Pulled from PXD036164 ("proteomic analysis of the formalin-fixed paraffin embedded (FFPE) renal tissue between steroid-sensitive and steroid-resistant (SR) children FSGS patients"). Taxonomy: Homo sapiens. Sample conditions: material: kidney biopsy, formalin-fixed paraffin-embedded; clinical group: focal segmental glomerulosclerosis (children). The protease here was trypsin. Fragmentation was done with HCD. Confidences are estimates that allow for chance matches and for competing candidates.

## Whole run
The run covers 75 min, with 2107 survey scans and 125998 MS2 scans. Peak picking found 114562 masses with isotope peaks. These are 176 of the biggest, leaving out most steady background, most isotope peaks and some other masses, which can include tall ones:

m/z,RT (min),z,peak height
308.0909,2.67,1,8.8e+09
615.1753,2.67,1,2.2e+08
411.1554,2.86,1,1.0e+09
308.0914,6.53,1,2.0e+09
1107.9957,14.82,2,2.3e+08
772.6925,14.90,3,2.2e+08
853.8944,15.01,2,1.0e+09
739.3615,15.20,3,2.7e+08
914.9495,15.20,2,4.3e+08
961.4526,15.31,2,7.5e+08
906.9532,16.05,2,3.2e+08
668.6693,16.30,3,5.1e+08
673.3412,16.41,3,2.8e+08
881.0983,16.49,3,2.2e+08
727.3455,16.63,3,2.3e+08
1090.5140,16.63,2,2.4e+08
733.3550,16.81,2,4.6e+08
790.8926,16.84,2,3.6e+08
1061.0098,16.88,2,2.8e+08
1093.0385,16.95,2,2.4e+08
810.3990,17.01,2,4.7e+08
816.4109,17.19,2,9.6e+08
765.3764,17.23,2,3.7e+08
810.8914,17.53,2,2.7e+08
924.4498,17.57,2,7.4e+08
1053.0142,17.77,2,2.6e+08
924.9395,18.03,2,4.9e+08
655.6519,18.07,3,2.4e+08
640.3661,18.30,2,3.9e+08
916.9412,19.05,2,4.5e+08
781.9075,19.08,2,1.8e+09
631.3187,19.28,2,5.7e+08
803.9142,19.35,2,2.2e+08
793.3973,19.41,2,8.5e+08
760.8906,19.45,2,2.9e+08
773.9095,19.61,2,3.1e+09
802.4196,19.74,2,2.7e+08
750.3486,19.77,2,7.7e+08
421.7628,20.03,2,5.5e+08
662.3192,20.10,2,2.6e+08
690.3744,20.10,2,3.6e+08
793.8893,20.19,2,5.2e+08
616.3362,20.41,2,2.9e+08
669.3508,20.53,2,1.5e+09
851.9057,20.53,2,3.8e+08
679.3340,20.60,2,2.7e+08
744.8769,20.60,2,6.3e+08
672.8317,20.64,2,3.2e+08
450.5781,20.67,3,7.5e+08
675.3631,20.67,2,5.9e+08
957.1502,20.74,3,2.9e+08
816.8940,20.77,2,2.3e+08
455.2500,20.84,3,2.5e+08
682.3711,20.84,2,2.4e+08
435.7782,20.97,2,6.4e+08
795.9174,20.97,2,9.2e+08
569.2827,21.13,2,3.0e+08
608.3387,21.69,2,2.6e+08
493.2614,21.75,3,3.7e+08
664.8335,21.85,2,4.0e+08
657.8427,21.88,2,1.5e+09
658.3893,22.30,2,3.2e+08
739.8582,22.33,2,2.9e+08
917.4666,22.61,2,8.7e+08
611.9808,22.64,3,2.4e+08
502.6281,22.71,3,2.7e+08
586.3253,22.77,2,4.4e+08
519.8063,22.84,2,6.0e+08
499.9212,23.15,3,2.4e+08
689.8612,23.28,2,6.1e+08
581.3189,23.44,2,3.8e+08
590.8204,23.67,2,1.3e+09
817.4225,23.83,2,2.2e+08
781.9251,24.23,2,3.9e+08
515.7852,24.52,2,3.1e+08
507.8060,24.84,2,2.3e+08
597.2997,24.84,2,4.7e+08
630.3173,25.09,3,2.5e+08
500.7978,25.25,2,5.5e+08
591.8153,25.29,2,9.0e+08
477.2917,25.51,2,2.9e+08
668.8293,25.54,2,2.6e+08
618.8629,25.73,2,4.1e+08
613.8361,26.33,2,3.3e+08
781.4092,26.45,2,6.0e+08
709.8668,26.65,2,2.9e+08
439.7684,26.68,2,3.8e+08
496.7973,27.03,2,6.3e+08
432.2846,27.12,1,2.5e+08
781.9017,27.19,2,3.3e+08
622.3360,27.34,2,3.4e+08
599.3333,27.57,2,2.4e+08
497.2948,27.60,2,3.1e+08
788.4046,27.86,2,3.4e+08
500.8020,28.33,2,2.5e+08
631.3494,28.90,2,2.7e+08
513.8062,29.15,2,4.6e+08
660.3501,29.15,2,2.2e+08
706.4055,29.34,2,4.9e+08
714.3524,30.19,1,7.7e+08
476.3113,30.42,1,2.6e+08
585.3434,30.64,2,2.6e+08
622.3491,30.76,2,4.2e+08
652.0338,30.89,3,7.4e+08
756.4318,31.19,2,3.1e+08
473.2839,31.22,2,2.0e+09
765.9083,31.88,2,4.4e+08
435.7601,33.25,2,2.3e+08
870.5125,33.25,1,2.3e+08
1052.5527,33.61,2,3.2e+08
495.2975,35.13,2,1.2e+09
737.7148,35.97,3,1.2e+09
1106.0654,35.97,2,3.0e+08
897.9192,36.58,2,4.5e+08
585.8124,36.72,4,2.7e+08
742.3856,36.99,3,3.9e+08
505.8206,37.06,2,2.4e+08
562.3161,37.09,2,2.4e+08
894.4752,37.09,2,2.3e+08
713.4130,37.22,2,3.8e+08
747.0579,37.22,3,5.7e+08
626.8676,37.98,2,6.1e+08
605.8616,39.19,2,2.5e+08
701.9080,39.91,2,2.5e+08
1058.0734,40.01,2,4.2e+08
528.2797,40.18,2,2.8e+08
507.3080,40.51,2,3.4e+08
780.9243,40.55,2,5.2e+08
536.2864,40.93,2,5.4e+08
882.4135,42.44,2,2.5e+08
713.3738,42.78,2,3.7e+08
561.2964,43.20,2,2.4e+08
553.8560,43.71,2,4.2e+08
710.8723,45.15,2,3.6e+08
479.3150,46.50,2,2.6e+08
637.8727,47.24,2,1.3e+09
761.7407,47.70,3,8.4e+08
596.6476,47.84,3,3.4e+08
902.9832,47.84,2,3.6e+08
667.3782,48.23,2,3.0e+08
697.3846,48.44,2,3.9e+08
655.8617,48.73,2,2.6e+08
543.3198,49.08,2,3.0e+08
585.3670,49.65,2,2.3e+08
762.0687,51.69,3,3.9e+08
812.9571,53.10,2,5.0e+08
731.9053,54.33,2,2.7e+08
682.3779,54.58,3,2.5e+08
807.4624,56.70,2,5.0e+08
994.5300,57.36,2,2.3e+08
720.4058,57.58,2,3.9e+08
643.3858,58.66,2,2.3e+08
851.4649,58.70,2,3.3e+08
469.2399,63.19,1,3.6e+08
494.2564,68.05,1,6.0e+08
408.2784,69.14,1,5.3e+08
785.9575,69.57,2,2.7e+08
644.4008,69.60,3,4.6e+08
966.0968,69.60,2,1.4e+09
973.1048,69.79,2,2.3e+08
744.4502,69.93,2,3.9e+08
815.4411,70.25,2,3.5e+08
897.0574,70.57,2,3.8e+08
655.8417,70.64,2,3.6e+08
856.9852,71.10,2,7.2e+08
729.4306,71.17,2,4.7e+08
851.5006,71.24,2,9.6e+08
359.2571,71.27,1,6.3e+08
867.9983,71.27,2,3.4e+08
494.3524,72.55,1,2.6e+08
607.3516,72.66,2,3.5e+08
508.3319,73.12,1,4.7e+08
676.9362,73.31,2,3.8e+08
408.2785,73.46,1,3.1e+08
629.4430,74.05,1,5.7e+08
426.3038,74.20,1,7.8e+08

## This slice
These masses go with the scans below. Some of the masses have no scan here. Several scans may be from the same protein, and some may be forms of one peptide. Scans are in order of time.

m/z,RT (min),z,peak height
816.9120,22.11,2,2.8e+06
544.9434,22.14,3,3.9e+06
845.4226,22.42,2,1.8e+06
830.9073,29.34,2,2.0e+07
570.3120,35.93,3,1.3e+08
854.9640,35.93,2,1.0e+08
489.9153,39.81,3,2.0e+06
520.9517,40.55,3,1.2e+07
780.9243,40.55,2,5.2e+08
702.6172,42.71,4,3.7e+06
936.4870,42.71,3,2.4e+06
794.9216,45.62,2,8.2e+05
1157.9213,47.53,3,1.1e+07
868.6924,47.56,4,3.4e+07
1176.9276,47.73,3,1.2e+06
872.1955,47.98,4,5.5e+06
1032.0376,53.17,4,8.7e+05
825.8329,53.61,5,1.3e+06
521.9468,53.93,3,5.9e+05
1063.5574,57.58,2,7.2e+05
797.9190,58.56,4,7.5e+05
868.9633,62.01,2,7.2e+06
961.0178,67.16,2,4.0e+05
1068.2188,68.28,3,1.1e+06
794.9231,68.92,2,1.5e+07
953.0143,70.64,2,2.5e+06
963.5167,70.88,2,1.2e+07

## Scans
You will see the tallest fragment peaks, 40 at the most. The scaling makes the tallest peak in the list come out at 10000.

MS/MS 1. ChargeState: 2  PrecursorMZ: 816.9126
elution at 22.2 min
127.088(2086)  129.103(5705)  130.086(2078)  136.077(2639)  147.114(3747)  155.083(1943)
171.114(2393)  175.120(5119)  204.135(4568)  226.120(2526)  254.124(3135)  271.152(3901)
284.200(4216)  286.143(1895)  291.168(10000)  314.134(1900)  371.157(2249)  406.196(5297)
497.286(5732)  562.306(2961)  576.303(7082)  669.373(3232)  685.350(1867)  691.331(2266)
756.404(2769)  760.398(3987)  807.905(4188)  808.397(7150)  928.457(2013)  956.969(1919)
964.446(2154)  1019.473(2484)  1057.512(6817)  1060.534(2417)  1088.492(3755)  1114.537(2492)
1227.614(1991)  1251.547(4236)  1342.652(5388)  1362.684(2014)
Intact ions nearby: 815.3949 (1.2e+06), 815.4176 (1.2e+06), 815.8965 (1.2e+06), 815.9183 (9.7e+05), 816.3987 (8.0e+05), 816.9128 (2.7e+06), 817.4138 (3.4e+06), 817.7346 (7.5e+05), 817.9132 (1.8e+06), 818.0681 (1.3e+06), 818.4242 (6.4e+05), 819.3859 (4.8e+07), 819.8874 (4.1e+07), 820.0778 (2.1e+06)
Fragment assignments: 147.114: y1, 204.135: y2, 291.168: y3, 406.196: y4, 576.303: y6, 691.331: y7, 964.446: y9, 271.152: b2, 669.373: b6, 756.404: b7, 1057.512: b9, 1114.537: b10, 1227.614: b11, 1342.652: b12, 129.103: y1-H2O, 130.086: y1-NH3, 254.124: b2-NH3, 807.905: precursor-H2O 2+, 808.397: precursor-NH3 2+, 171.114: int(GL), 286.143: int(PTS)
Proposed sequence: NRPTSISWDGLDSGK
Match confidence: 99%
Protein: Phosphatidylethanolamine-binding protein 1 (PEBP1, P30086)

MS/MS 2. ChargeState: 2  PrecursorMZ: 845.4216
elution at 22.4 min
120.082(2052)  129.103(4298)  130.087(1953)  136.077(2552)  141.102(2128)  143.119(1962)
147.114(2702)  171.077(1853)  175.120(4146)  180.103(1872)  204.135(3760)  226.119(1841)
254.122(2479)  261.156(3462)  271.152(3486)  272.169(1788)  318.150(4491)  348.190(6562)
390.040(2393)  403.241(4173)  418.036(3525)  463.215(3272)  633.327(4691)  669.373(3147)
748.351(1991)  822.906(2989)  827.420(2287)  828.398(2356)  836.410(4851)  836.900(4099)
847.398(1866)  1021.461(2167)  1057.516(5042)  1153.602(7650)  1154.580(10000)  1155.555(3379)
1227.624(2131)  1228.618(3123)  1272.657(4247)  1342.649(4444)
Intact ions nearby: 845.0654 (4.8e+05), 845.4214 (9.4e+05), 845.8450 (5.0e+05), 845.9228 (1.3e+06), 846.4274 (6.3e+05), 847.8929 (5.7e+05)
Fragment assignments: nothing assigned
Proposed sequence: no peptide assigned

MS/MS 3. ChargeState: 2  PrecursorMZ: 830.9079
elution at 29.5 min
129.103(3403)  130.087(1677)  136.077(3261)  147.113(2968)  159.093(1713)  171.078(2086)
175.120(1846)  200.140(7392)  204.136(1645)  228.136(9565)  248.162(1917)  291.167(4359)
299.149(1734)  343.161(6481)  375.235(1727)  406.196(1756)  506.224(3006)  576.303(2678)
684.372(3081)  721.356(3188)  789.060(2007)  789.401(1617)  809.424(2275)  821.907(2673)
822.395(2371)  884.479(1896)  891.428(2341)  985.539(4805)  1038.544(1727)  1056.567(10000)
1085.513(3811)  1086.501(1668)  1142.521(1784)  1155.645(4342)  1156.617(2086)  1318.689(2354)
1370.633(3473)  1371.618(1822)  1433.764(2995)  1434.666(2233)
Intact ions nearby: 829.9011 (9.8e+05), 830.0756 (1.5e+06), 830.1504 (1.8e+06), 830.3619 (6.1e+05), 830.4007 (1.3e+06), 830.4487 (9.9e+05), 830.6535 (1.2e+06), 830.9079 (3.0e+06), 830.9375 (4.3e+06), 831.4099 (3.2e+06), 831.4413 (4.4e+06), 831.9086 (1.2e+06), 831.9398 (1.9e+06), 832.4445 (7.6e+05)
Compared with scan 1, the neutral mass is about 27.99 Da heavier. The peaks in common include scan 1's y1, y2, y3, y4 and y6. Moved by the same mass: that scan's b2 to 299.149, b9 to 1085.513, b10 to 1142.521, b12 to 1370.633.
Fragment assignments: 147.113: y1, 204.136: y2, 291.167: y3, 406.196: y4, 576.303: y6, 299.149: b2, 1085.513: b9, 1142.521: b10, 1370.633: b12, 129.103: y1-H2O, 130.087: y1-NH3, 821.907: precursor-H2O 2+, 822.395: precursor-NH3 2+, 159.093: imm(W)
Proposed sequence: (fo)-NRPTSISWDGLDSGK
Match confidence: 80%
Protein: Phosphatidylethanolamine-binding protein 1 (PEBP1, P30086), if the peptide is right

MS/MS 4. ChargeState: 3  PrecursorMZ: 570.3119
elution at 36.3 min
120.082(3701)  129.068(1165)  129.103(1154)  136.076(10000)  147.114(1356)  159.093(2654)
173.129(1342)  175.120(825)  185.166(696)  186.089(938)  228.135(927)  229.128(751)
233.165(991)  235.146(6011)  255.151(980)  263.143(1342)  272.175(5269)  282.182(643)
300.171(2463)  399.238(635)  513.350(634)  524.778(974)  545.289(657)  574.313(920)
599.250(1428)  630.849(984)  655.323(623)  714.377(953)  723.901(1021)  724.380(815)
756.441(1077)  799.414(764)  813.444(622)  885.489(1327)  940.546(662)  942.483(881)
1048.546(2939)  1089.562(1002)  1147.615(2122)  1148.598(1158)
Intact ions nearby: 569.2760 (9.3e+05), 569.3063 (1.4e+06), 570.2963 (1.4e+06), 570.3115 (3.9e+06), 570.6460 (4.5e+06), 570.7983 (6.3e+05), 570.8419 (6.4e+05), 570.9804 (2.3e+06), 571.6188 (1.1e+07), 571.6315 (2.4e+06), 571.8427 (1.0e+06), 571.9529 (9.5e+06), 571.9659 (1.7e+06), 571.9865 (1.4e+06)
Fragment assignments: 147.114: y1, 513.350: y4, 756.441: y6, 885.489: y7, 1048.546: y8, 524.778: y8 2+, 1147.615: y9, 574.313: y9 2+, 630.849: y10 2+, 723.901: y11 2+, 263.143: b2, 129.103: y1-H2O, 235.146: a2, 272.175: int(WL-CO), 300.171: int(WL), 399.238: int(VWL), 136.076: imm(Y), 159.093: imm(W)
Proposed sequence: YVWLVYEQDRPLK
Match confidence: 99%
Protein: Phosphatidylethanolamine-binding protein 1 (PEBP1, P30086)

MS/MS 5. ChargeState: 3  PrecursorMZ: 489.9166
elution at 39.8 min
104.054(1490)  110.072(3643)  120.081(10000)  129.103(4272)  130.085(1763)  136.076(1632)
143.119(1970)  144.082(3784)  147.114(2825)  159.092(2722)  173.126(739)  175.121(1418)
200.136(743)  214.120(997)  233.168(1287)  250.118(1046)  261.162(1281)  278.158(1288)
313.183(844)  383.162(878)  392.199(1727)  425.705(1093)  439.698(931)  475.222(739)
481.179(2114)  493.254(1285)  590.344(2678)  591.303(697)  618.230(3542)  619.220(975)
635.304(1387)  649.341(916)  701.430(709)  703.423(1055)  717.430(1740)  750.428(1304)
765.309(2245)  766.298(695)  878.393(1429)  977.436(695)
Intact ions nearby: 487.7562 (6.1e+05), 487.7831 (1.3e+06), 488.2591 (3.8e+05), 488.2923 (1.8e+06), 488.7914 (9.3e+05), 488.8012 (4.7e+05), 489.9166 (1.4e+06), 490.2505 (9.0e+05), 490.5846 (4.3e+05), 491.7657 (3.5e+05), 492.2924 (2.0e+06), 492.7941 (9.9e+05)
Fragment assignments: 147.114: y1, 278.158: y2, 392.199: y3, 590.344: y5, 703.423: y6, 481.179: b3, 618.230: b4, 765.309: b5, 383.162: b5 2+, 878.393: b6, 439.698: b6 2+, 129.103: y1-H2O, 130.085: y1-NH3, 214.120: int(VN), 233.168: int(FL-CO), 261.162: int(FL), 104.054: imm(M), 110.072: imm(H), 120.081: imm(F), 159.092: imm(W)
Proposed sequence: (fo)-EWHHFLVVNMK
Match confidence: 75%
Protein: Phosphatidylethanolamine-binding protein 1 (PEBP1, P30086), if the peptide is right

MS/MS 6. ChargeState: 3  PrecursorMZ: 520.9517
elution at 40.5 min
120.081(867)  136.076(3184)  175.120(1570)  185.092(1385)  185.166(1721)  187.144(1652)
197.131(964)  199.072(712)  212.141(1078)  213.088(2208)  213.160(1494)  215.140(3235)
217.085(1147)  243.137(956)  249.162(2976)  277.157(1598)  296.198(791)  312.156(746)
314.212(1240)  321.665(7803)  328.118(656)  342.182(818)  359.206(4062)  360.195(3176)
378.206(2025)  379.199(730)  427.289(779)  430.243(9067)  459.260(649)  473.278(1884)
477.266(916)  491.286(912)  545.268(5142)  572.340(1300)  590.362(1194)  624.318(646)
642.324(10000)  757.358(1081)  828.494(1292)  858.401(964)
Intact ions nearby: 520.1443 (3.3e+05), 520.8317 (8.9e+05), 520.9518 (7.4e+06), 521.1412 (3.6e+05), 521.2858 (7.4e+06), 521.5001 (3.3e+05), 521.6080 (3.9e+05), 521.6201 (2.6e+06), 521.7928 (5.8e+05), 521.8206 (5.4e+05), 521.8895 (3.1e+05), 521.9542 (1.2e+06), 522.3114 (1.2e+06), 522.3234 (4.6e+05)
Fragment assignments: 175.120: y1, 359.206: y3, 430.243: y4, 545.268: y5, 642.324: y6, 321.665: y6 2+, 757.358: y7, 858.401: y8, 277.157: b2, 378.206: b3, 491.286: b4, 590.362: b5, 342.182: y3-NH3, 624.318: y6-H2O, 360.195: b3-H2O, 473.278: b4-H2O, 249.162: a2, 185.092: int(PS), 185.166: int(LV-CO), 187.144: int(TL-CO), 197.131: int(TL-H2O), 199.072: int(TD-H2O), 213.088: int(DP), 213.160: int(LV), 215.140: int(TL), 217.085: int(TD), 328.118: int(DPD), 136.076: imm(Y)
Proposed sequence: LYTLVLTDPDAPSR
Match confidence: 99%
Protein: Phosphatidylethanolamine-binding protein 1 (PEBP1, P30086)

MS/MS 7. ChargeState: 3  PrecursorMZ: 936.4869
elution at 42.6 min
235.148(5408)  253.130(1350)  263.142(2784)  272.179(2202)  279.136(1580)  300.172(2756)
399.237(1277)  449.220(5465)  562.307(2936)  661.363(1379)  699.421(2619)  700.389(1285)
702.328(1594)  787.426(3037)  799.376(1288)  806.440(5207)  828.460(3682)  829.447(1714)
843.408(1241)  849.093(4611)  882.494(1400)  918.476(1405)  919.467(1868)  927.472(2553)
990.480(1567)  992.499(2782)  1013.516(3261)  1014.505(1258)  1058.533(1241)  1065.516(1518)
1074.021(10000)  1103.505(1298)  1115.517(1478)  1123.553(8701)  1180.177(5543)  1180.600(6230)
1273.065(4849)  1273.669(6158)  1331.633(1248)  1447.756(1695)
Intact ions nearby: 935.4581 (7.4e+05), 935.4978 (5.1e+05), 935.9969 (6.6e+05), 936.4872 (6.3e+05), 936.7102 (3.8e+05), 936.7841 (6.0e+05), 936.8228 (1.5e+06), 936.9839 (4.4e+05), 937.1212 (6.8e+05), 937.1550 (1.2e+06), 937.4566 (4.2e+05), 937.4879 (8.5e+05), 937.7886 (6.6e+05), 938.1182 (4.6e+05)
Fragment assignments: 699.421: y6, 828.460: y7, 1103.505: y9, 806.440: y13 2+, 992.499: y16 2+, 1074.021: y17 2+, 1123.553: y18 2+, 263.142: b2, 449.220: b3, 562.307: b4, 661.363: b5, 990.480: b15 2+, 919.467: y15-NH3 2+, 1065.516: y17-NH3 2+, 235.148: a2, 300.172: int(WL), 399.237: int(VWL)
Proposed sequence: YVWLVYEQDRPLK(me)C(cam)DEPILSNR
Match confidence: 35%
Protein: Phosphatidylethanolamine-binding protein 1 (PEBP1, P30086), if the peptide is right

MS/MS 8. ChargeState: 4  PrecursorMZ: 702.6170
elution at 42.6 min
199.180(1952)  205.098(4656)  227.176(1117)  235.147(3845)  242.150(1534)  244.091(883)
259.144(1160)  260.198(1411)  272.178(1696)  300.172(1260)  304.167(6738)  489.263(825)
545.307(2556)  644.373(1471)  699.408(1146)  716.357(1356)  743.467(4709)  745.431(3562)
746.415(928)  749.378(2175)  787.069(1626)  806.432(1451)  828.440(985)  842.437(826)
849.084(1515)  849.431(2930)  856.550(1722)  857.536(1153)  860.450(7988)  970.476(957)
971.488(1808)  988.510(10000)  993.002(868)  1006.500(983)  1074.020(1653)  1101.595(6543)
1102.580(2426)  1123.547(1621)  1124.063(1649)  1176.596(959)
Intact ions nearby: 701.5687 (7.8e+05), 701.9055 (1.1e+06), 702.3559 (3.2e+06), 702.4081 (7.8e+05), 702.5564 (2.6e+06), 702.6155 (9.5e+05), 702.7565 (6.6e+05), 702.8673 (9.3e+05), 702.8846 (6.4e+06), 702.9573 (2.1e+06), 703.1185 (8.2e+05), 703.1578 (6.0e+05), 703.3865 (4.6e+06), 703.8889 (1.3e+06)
Fragment assignments: 699.408: y6, 828.440: y7, 806.432: y13 2+, 1074.020: y17 2+, 716.357: y17 3+, 1123.547: y18 2+, 749.378: y18 3+, 787.069: y19 3+, 849.084: y20 3+, 235.147: a2
Proposed sequence: YVWLVYEQDRPLK(me)C(cam)DEPILSNR
Match confidence: 25%
Not ruled out: YVWLVYEQDRPLKC(cam)D(me)EPILSNR (5%)
The site of the modification is ambiguous.
Protein: Phosphatidylethanolamine-binding protein 1 (PEBP1, P30086), if the peptide is right

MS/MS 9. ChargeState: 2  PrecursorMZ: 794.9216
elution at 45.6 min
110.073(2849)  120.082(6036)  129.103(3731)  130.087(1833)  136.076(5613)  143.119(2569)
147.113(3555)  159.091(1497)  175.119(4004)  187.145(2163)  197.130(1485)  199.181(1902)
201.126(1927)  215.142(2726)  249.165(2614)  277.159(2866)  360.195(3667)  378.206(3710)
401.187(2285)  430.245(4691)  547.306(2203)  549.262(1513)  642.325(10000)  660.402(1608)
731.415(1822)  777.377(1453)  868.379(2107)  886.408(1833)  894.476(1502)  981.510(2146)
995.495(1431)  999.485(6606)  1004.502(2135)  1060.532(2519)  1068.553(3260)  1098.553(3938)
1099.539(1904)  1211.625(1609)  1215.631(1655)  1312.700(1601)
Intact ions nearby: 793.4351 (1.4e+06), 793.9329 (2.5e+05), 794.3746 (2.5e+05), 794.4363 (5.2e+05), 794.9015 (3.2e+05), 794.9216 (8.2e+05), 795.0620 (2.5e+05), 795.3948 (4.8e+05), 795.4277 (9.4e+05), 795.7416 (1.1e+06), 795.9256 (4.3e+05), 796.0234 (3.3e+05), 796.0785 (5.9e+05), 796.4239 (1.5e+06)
Relative to scan 6, the neutral mass is about 28.00 Da heavier. Shared peaks include scan 6's b2, b3, y1, y4 and y6. Moved by the same mass: that scan's y8 to 886.408.
Fragment assignments: 175.119: y1, 430.245: y4, 642.325: y6, 886.408: y8, 999.485: y9, 1098.553: y10, 1211.625: y11, 1312.700: y12, 277.159: b2, 378.206: b3, 868.379: y8-H2O, 360.195: b3-H2O, 249.165: a2, 187.145: int(TL-CO), 197.130: int(TL-H2O), 215.142: int(TL), 136.076: imm(Y)
Proposed sequence: LYTLVLT(fo)DPDAPSR
Match confidence: 90%
Protein: Phosphatidylethanolamine-binding protein 1 (PEBP1, P30086)

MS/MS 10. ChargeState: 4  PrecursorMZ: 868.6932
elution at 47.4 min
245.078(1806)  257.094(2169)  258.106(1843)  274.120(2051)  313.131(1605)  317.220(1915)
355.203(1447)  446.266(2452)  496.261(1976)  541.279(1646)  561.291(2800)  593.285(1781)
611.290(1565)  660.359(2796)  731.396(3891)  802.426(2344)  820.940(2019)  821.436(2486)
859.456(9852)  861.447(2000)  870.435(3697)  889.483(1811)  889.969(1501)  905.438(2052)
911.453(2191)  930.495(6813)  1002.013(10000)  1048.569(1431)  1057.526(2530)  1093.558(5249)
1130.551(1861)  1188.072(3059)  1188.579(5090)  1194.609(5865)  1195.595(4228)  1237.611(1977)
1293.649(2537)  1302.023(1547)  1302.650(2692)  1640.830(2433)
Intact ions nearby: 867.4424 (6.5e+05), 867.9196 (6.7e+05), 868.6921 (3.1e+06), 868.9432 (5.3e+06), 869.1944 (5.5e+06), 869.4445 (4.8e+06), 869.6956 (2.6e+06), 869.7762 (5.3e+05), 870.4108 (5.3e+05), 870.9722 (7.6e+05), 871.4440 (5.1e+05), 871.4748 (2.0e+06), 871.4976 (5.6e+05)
Fragment assignments: 317.220: y3, 446.266: y4, 561.291: y5, 660.359: y6, 731.396: y7, 802.426: y8, 859.456: y9, 930.495: y10, 1093.558: y11, 1194.609: y12, 820.940: y16 2+, 1002.013: y19 2+, 1237.611: y23 2+, 274.120: b2, 541.279: b5, 313.131: b3-H2O, 245.078: int(DE), 821.436: y16 2+ M+1
Proposed sequence: WSGPLSLQEVDEQPQHPLHVTYAGAAVDELGK
Match confidence: 99%
Protein: Phosphatidylethanolamine-binding protein 1 (PEBP1, P30086)

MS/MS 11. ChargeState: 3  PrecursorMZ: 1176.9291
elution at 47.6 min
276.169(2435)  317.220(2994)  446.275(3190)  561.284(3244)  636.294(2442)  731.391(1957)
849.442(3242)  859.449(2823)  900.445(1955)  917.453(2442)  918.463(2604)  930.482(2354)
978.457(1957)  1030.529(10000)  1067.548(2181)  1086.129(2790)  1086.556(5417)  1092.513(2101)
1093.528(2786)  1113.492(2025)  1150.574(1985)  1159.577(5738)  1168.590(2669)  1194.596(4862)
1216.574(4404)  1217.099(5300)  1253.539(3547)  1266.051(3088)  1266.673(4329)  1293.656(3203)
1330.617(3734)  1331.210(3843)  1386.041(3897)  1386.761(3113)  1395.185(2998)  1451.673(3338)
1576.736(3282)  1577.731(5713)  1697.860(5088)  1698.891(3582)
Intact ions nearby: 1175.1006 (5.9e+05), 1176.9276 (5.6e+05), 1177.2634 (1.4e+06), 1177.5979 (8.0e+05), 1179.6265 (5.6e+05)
Fragment assignments: 317.220: y3, 561.284: y5, 731.391: y7, 859.449: y9, 930.482: y10, 1194.596: y12, 1293.656: y13, 1697.860: y16, 849.442: y16 2+, 1030.529: y19 2+, 1216.574: y22 2+, 1150.574: y21-NH3 2+, 1451.673: b13-H2O
Proposed sequence: WSGPLSLQEVDEQPQHPLH(cam)VTYAGAAVDELGK
Match confidence: 40%
Protein: Phosphatidylethanolamine-binding protein 1 (PEBP1, P30086), if the peptide is right

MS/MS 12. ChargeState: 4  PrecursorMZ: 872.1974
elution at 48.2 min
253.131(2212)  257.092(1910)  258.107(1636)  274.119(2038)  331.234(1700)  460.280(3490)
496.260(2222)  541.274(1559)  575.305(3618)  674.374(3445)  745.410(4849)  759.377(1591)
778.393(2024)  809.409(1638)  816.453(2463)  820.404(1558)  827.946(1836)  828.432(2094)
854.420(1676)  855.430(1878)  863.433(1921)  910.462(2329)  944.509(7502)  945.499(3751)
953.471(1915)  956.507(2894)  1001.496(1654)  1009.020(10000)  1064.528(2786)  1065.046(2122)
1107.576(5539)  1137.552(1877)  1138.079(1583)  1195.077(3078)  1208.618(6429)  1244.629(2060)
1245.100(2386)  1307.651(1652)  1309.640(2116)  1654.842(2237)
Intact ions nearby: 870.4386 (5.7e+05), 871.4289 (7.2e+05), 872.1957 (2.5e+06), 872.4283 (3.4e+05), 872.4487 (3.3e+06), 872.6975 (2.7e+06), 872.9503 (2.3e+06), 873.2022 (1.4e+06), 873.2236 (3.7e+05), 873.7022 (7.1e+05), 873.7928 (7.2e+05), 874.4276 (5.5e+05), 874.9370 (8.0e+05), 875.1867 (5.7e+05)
Fragment assignments: 331.234: y3, 460.280: y4, 575.305: y5, 674.374: y6, 745.410: y7, 816.453: y8, 944.509: y10, 1107.576: y11, 1208.618: y12, 827.946: y16 2+, 1009.020: y19 2+, 1244.629: y23 2+, 953.471: y26 3+, 274.119: b2, 541.274: b5, 258.107: int(QE)
Proposed sequence: WSGPLSLQEVDEQPQHPLHVTYAGAAVDELGK(me)
Match confidence: 25%
Not ruled out: WSGPLSLQEVDEQPQHPLHVTYAGAAVDE(me)LGK (10%)
The site of the modification is ambiguous.
Protein: Phosphatidylethanolamine-binding protein 1 (PEBP1, P30086), if the peptide is right

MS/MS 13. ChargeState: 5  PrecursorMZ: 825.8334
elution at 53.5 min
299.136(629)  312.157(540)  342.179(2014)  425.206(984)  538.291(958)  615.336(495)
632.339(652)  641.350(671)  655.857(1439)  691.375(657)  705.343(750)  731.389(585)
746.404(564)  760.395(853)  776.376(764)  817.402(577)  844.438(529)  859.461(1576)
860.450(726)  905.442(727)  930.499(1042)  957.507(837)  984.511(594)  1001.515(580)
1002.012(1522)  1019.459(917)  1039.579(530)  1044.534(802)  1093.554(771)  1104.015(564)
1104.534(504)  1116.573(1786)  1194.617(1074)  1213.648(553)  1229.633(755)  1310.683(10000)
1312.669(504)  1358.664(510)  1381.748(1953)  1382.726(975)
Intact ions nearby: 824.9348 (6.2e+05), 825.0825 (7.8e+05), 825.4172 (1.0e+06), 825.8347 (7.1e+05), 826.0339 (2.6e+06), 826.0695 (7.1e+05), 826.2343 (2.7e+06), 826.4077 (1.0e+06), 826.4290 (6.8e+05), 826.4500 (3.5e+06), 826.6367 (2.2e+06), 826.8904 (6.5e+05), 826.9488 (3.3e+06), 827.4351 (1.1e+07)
Fragment assignments: 731.389: y7, 859.461: y9, 930.499: y10, 1093.554: y11, 1194.617: y12, 1002.012: y19 2+, 312.157: b3, 984.511: b9, 641.350: b12 2+, 632.339: b12-H2O 2+
Proposed sequence: PVDLSK(me)WSGPLSLQEVDEQPQHPLHVTYAGAAVDELGK
Match confidence: 35%
Protein: Phosphatidylethanolamine-binding protein 1 (PEBP1, P30086), if the peptide is right

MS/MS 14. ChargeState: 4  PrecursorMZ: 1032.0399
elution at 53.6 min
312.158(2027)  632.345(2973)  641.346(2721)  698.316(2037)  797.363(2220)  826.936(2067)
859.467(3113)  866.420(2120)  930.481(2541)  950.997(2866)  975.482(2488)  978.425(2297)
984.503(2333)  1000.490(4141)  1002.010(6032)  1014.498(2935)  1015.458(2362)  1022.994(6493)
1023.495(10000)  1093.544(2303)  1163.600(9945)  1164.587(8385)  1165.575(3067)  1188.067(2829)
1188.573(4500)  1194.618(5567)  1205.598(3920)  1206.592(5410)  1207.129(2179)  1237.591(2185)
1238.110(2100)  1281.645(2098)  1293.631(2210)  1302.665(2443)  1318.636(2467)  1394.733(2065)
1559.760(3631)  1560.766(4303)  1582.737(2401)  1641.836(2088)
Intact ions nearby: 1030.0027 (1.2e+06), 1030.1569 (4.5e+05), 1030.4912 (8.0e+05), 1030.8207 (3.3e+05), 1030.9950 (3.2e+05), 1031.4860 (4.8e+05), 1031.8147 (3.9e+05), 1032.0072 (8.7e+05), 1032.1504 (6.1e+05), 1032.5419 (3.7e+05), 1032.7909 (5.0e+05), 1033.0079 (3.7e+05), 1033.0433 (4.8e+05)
Fragment assignments: 859.467: y9, 930.481: y10, 1093.544: y11, 1194.618: y12, 1002.010: y19 2+, 1188.067: y22 2+, 1237.591: y23 2+, 312.158: b3, 984.503: b9, 641.346: b12 2+, 1394.733: b13, 1293.631: y24-NH3 2+, 632.345: b12-H2O 2+, 1165.575: b21-H2O 2+, 1188.573: y22 2+ M+1
Proposed sequence: PVDLSK(me)WSGPLSLQEVDEQPQHPLHVTYAGAAVDELGK
Match confidence: 35%
Protein: Phosphatidylethanolamine-binding protein 1 (PEBP1, P30086), if the peptide is right

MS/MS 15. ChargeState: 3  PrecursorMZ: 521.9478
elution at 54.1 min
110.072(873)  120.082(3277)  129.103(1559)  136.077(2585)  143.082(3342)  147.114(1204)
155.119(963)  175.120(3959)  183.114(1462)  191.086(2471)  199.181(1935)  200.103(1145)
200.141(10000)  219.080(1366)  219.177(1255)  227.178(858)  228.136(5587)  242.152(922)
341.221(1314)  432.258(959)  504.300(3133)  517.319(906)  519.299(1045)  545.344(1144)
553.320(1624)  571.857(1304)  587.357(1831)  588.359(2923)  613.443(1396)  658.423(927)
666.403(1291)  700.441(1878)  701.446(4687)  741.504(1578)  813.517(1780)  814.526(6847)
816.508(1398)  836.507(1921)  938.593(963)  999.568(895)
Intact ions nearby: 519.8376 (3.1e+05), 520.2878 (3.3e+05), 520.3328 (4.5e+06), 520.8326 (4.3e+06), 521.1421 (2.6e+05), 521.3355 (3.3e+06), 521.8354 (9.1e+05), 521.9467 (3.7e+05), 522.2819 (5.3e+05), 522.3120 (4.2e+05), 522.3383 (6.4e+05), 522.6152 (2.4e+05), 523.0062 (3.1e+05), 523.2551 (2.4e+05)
Fragment assignments: 175.120: y1, 553.320: y5, 666.403: y6, 836.507: y8, 999.568: y9, 219.080: b2, 191.086: a2, 110.072: imm(H), 120.082: imm(F), 136.077: imm(Y)
Proposed sequence: SMAQFYGLLAHVAR
Match confidence: 90%
Protein: Glycerate kinase (GLYCTK, Q8IVS8)

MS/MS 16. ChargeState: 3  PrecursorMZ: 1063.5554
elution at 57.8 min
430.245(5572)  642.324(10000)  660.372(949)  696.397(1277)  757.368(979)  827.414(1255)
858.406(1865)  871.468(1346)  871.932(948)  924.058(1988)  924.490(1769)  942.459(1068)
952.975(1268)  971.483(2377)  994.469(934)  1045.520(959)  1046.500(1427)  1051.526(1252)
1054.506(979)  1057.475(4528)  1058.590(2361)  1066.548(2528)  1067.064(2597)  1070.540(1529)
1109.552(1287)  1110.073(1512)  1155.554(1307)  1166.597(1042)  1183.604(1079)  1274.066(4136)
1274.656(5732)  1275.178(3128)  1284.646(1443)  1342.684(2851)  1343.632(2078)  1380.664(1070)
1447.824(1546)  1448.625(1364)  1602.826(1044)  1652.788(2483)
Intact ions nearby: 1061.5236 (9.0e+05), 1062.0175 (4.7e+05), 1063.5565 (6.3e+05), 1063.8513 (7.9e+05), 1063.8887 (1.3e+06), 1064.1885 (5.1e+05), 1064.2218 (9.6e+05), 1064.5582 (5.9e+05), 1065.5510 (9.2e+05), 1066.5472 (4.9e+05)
Fragment assignments: nothing assigned
Proposed sequence: unassigned

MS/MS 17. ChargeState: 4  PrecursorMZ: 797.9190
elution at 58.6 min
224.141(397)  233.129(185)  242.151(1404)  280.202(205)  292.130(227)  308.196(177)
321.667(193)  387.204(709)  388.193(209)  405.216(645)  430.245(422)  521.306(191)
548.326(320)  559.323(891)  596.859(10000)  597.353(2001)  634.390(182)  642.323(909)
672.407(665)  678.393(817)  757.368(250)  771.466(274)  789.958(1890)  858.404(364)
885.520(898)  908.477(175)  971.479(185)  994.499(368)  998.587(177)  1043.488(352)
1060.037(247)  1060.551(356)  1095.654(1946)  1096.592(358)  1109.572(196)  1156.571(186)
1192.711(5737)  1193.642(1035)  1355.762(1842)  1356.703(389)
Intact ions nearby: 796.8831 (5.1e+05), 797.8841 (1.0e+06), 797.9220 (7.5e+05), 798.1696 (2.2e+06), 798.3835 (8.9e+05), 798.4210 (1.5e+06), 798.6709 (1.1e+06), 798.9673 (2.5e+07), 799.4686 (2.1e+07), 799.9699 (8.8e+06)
Fragment assignments: nothing assigned
Proposed sequence: no peptide assigned

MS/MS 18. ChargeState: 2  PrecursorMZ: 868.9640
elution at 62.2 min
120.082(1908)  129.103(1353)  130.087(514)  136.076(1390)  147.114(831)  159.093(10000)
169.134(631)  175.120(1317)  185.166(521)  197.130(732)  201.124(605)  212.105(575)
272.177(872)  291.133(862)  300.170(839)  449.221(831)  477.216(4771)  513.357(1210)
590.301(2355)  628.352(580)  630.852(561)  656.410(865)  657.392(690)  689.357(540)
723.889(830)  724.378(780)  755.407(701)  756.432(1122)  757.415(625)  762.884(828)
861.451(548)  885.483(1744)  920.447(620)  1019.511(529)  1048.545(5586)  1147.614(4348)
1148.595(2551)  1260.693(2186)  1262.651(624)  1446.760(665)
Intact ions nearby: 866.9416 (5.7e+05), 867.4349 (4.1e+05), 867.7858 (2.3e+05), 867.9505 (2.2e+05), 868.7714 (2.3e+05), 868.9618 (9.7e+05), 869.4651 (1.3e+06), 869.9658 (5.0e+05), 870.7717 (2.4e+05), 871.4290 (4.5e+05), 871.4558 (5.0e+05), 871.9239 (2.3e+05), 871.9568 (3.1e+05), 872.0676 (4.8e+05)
Against scan 4, the neutral mass is about 28.00 Da heavier. The peaks in common include that scan's y1, y4, y6, y7, y8, y9, y10 2+ and y11 2+. Shifted by that mass: that scan's b2 to 291.133.
Fragment assignments: 147.114: y1, 513.357: y4, 756.432: y6, 885.483: y7, 1048.545: y8, 1147.614: y9, 1260.693: y10, 630.852: y10 2+, 1446.760: y11, 723.889: y11 2+, 291.133: b2, 477.216: b3, 590.301: b4, 689.357: b5, 129.103: y1-H2O, 130.087: y1-NH3, 449.221: a3, 272.177: int(WL-CO), 300.170: int(WL), 136.076: imm(Y), 159.093: imm(W)
Proposed sequence: (fo)-YVWLVYEQDRPLK
Match confidence: 85%
Protein: Phosphatidylethanolamine-binding protein 1 (PEBP1, P30086)

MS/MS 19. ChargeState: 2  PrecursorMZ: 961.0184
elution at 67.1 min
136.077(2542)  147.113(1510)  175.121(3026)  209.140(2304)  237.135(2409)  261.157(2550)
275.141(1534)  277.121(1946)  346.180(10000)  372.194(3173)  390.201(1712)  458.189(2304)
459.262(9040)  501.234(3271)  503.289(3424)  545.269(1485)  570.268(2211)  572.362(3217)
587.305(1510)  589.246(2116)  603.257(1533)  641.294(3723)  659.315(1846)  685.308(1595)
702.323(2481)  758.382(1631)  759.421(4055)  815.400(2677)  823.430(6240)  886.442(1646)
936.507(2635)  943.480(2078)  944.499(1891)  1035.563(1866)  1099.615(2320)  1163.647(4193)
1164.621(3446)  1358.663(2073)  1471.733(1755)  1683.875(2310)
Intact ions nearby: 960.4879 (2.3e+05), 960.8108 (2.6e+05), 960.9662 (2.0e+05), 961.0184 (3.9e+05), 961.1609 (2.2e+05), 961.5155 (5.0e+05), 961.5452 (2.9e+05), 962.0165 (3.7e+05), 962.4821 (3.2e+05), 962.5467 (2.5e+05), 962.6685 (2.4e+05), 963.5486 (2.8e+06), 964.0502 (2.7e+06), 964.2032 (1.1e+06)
Fragment assignments: 175.121: y1, 823.430: y7, 936.507: y8, 1035.563: y9, 1163.647: y11, 372.194: b3, 501.234: b4, 659.315: b6, 758.382: b7, 815.400: b8, 886.442: b9, 570.268: b5-H2O, 641.294: b6-H2O
Proposed sequence: (pyro)-QLFESAVGAVLPGPM(ox)LHR
Match confidence: 90%
Protein: Glycerate kinase (GLYCTK, Q8IVS8)

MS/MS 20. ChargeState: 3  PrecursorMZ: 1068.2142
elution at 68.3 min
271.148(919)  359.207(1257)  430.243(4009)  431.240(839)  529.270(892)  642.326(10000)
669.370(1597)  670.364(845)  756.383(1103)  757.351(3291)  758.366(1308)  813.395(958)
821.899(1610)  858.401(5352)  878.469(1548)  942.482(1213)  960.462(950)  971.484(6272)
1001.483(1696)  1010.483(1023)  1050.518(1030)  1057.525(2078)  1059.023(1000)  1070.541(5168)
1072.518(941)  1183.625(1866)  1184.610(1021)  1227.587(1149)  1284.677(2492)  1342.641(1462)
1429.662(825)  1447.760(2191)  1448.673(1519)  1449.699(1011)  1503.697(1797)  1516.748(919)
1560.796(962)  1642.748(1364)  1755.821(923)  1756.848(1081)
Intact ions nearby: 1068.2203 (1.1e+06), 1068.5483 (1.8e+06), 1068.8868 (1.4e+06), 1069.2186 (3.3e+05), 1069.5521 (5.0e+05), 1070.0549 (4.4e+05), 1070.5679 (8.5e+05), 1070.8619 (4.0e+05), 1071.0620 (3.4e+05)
Fragment assignments: nothing assigned
Proposed sequence: no confident match

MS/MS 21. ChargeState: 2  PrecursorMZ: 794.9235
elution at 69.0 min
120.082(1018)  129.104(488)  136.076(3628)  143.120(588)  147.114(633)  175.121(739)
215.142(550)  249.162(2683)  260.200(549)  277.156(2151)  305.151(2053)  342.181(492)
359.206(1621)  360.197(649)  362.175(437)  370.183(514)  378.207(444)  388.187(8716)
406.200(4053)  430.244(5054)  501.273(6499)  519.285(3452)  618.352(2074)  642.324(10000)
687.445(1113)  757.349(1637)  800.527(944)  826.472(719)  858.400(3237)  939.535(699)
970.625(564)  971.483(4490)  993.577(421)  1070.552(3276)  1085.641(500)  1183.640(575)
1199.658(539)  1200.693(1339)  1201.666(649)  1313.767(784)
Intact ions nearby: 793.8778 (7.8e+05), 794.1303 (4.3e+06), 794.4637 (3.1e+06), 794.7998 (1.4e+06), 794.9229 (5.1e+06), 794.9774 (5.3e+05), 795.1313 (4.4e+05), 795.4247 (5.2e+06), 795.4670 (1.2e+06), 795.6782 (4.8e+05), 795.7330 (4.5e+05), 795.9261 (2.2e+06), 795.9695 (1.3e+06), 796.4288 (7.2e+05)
Same precursor as scan 9, but 23 min later. A modification may sit on another residue here, which would move the fragments between the two sites. Recurring here: that scan's y1, y4 and y6.
Fragment assignments: 175.121: y1, 359.206: y3, 430.244: y4, 642.324: y6, 757.349: y7, 858.400: y8, 971.483: y9, 1070.552: y10, 1183.640: y11, 305.151: b2, 406.200: b3, 519.285: b4, 618.352: b5, 342.181: y3-NH3, 388.187: b3-H2O, 501.273: b4-H2O, 277.156: a2, 378.207: a3, 215.142: int(TL), 136.076: imm(Y)
Proposed sequence: (fo)-LYTLVLTDPDAPSR
Match confidence: 90%
Protein: Phosphatidylethanolamine-binding protein 1 (PEBP1, P30086)

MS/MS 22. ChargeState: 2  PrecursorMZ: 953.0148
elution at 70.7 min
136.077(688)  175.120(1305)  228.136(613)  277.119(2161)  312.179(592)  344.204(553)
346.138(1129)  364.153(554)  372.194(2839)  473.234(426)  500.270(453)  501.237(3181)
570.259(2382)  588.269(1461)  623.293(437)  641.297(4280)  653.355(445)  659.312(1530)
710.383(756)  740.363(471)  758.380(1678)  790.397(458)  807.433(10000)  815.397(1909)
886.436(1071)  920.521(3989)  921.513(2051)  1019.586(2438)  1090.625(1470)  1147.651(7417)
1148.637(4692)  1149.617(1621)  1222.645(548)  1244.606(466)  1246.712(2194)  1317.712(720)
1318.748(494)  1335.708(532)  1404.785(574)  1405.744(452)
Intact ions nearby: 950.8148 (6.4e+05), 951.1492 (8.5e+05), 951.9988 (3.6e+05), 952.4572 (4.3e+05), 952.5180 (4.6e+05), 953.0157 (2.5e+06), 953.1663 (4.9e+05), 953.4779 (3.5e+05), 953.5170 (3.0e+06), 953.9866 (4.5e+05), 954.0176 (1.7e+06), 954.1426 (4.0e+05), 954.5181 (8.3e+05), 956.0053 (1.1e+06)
Compared with scan 19, this peptide measures about 16.01 Da lighter. Shared peaks include that scan's b3, b4, b6, b7, b8, b9 and y1. Shifted by that mass: scan 19's y7 to 807.433, y11 to 1147.651.
Fragment assignments: 175.120: y1, 312.179: y2, 653.355: y5, 710.383: y6, 807.433: y7, 920.521: y8, 1019.586: y9, 1090.625: y10, 1147.651: y11, 1246.712: y12, 1404.785: y14, 372.194: b3, 501.237: b4, 588.269: b5, 659.312: b6, 758.380: b7, 815.397: b8, 886.436: b9, 790.397: y7-NH3, 570.259: b5-H2O, 641.297: b6-H2O, 740.363: b7-H2O, 228.136: int(AVG), 277.119: int(FE), 364.153: int(FES)
Proposed sequence: (pyro)-QLFESAVGAVLPGPMLHR
Match confidence: 99%
Protein: Glycerate kinase (GLYCTK, Q8IVS8)

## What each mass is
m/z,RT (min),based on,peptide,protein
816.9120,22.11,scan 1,NRPTSISWDGLDSGK,PEBP1
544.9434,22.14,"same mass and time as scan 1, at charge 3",NRPTSISWDGLDSGK,PEBP1
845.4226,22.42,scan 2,unknown,-
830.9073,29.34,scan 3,(fo)-NRPTSISWDGLDSGK (uncertain),"PEBP1, if the peptide is right"
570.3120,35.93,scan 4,YVWLVYEQDRPLK,PEBP1
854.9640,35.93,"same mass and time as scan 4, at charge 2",YVWLVYEQDRPLK,PEBP1
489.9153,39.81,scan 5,(fo)-EWHHFLVVNMK (uncertain),"PEBP1, if the peptide is right"
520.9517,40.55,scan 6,LYTLVLTDPDAPSR,PEBP1
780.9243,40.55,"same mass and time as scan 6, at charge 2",LYTLVLTDPDAPSR,PEBP1
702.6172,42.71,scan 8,YVWLVYEQDRPLK(me)C(cam)DEPILSNR (only a guess),"PEBP1, if the peptide is right"
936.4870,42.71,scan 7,YVWLVYEQDRPLK(me)C(cam)DEPILSNR (only a guess),"PEBP1, if the peptide is right"
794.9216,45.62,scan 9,LYTLVLT(fo)DPDAPSR,PEBP1
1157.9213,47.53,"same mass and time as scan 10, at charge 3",WSGPLSLQEVDEQPQHPLHVTYAGAAVDELGK,PEBP1
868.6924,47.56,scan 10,WSGPLSLQEVDEQPQHPLHVTYAGAAVDELGK,PEBP1
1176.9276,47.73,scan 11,WSGPLSLQEVDEQPQHPLH(cam)VTYAGAAVDELGK (only a guess),"PEBP1, if the peptide is right"
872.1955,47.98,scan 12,WSGPLSLQEVDEQPQHPLHVTYAGAAVDELGK(me) (only a guess),"PEBP1, if the peptide is right"
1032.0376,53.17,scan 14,PVDLSK(me)WSGPLSLQEVDEQPQHPLHVTYAGAAVDELGK (only a guess),"PEBP1, if the peptide is right"
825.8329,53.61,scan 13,PVDLSK(me)WSGPLSLQEVDEQPQHPLHVTYAGAAVDELGK (only a guess),"PEBP1, if the peptide is right"
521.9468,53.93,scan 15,SMAQFYGLLAHVAR,GLYCTK
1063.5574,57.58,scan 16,unknown,-
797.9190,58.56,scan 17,unknown,-
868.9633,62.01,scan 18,(fo)-YVWLVYEQDRPLK,PEBP1
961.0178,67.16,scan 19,(pyro)-QLFESAVGAVLPGPM(ox)LHR,GLYCTK
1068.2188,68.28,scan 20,unknown,-
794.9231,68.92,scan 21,(fo)-LYTLVLTDPDAPSR,PEBP1
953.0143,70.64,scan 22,(pyro)-QLFESAVGAVLPGPMLHR,GLYCTK
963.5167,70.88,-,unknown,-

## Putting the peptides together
- Scans 1, 4, 6, 9, 10, 18 and 21: 4 peptides of Phosphatidylethanolamine-binding protein 1 (PEBP1, P30086). These scans cover residues 8-39, 48-76 and 120-132 of its 187 residues. Scans 3, 5, 7, 8, 11, 12, 13 and 14 may belong here too.
- Scans 15, 19 and 22: 2 peptides of Glycerate kinase (GLYCTK, Q8IVS8). These scans cover residues 40-57 and 343-356 of its 523 residues.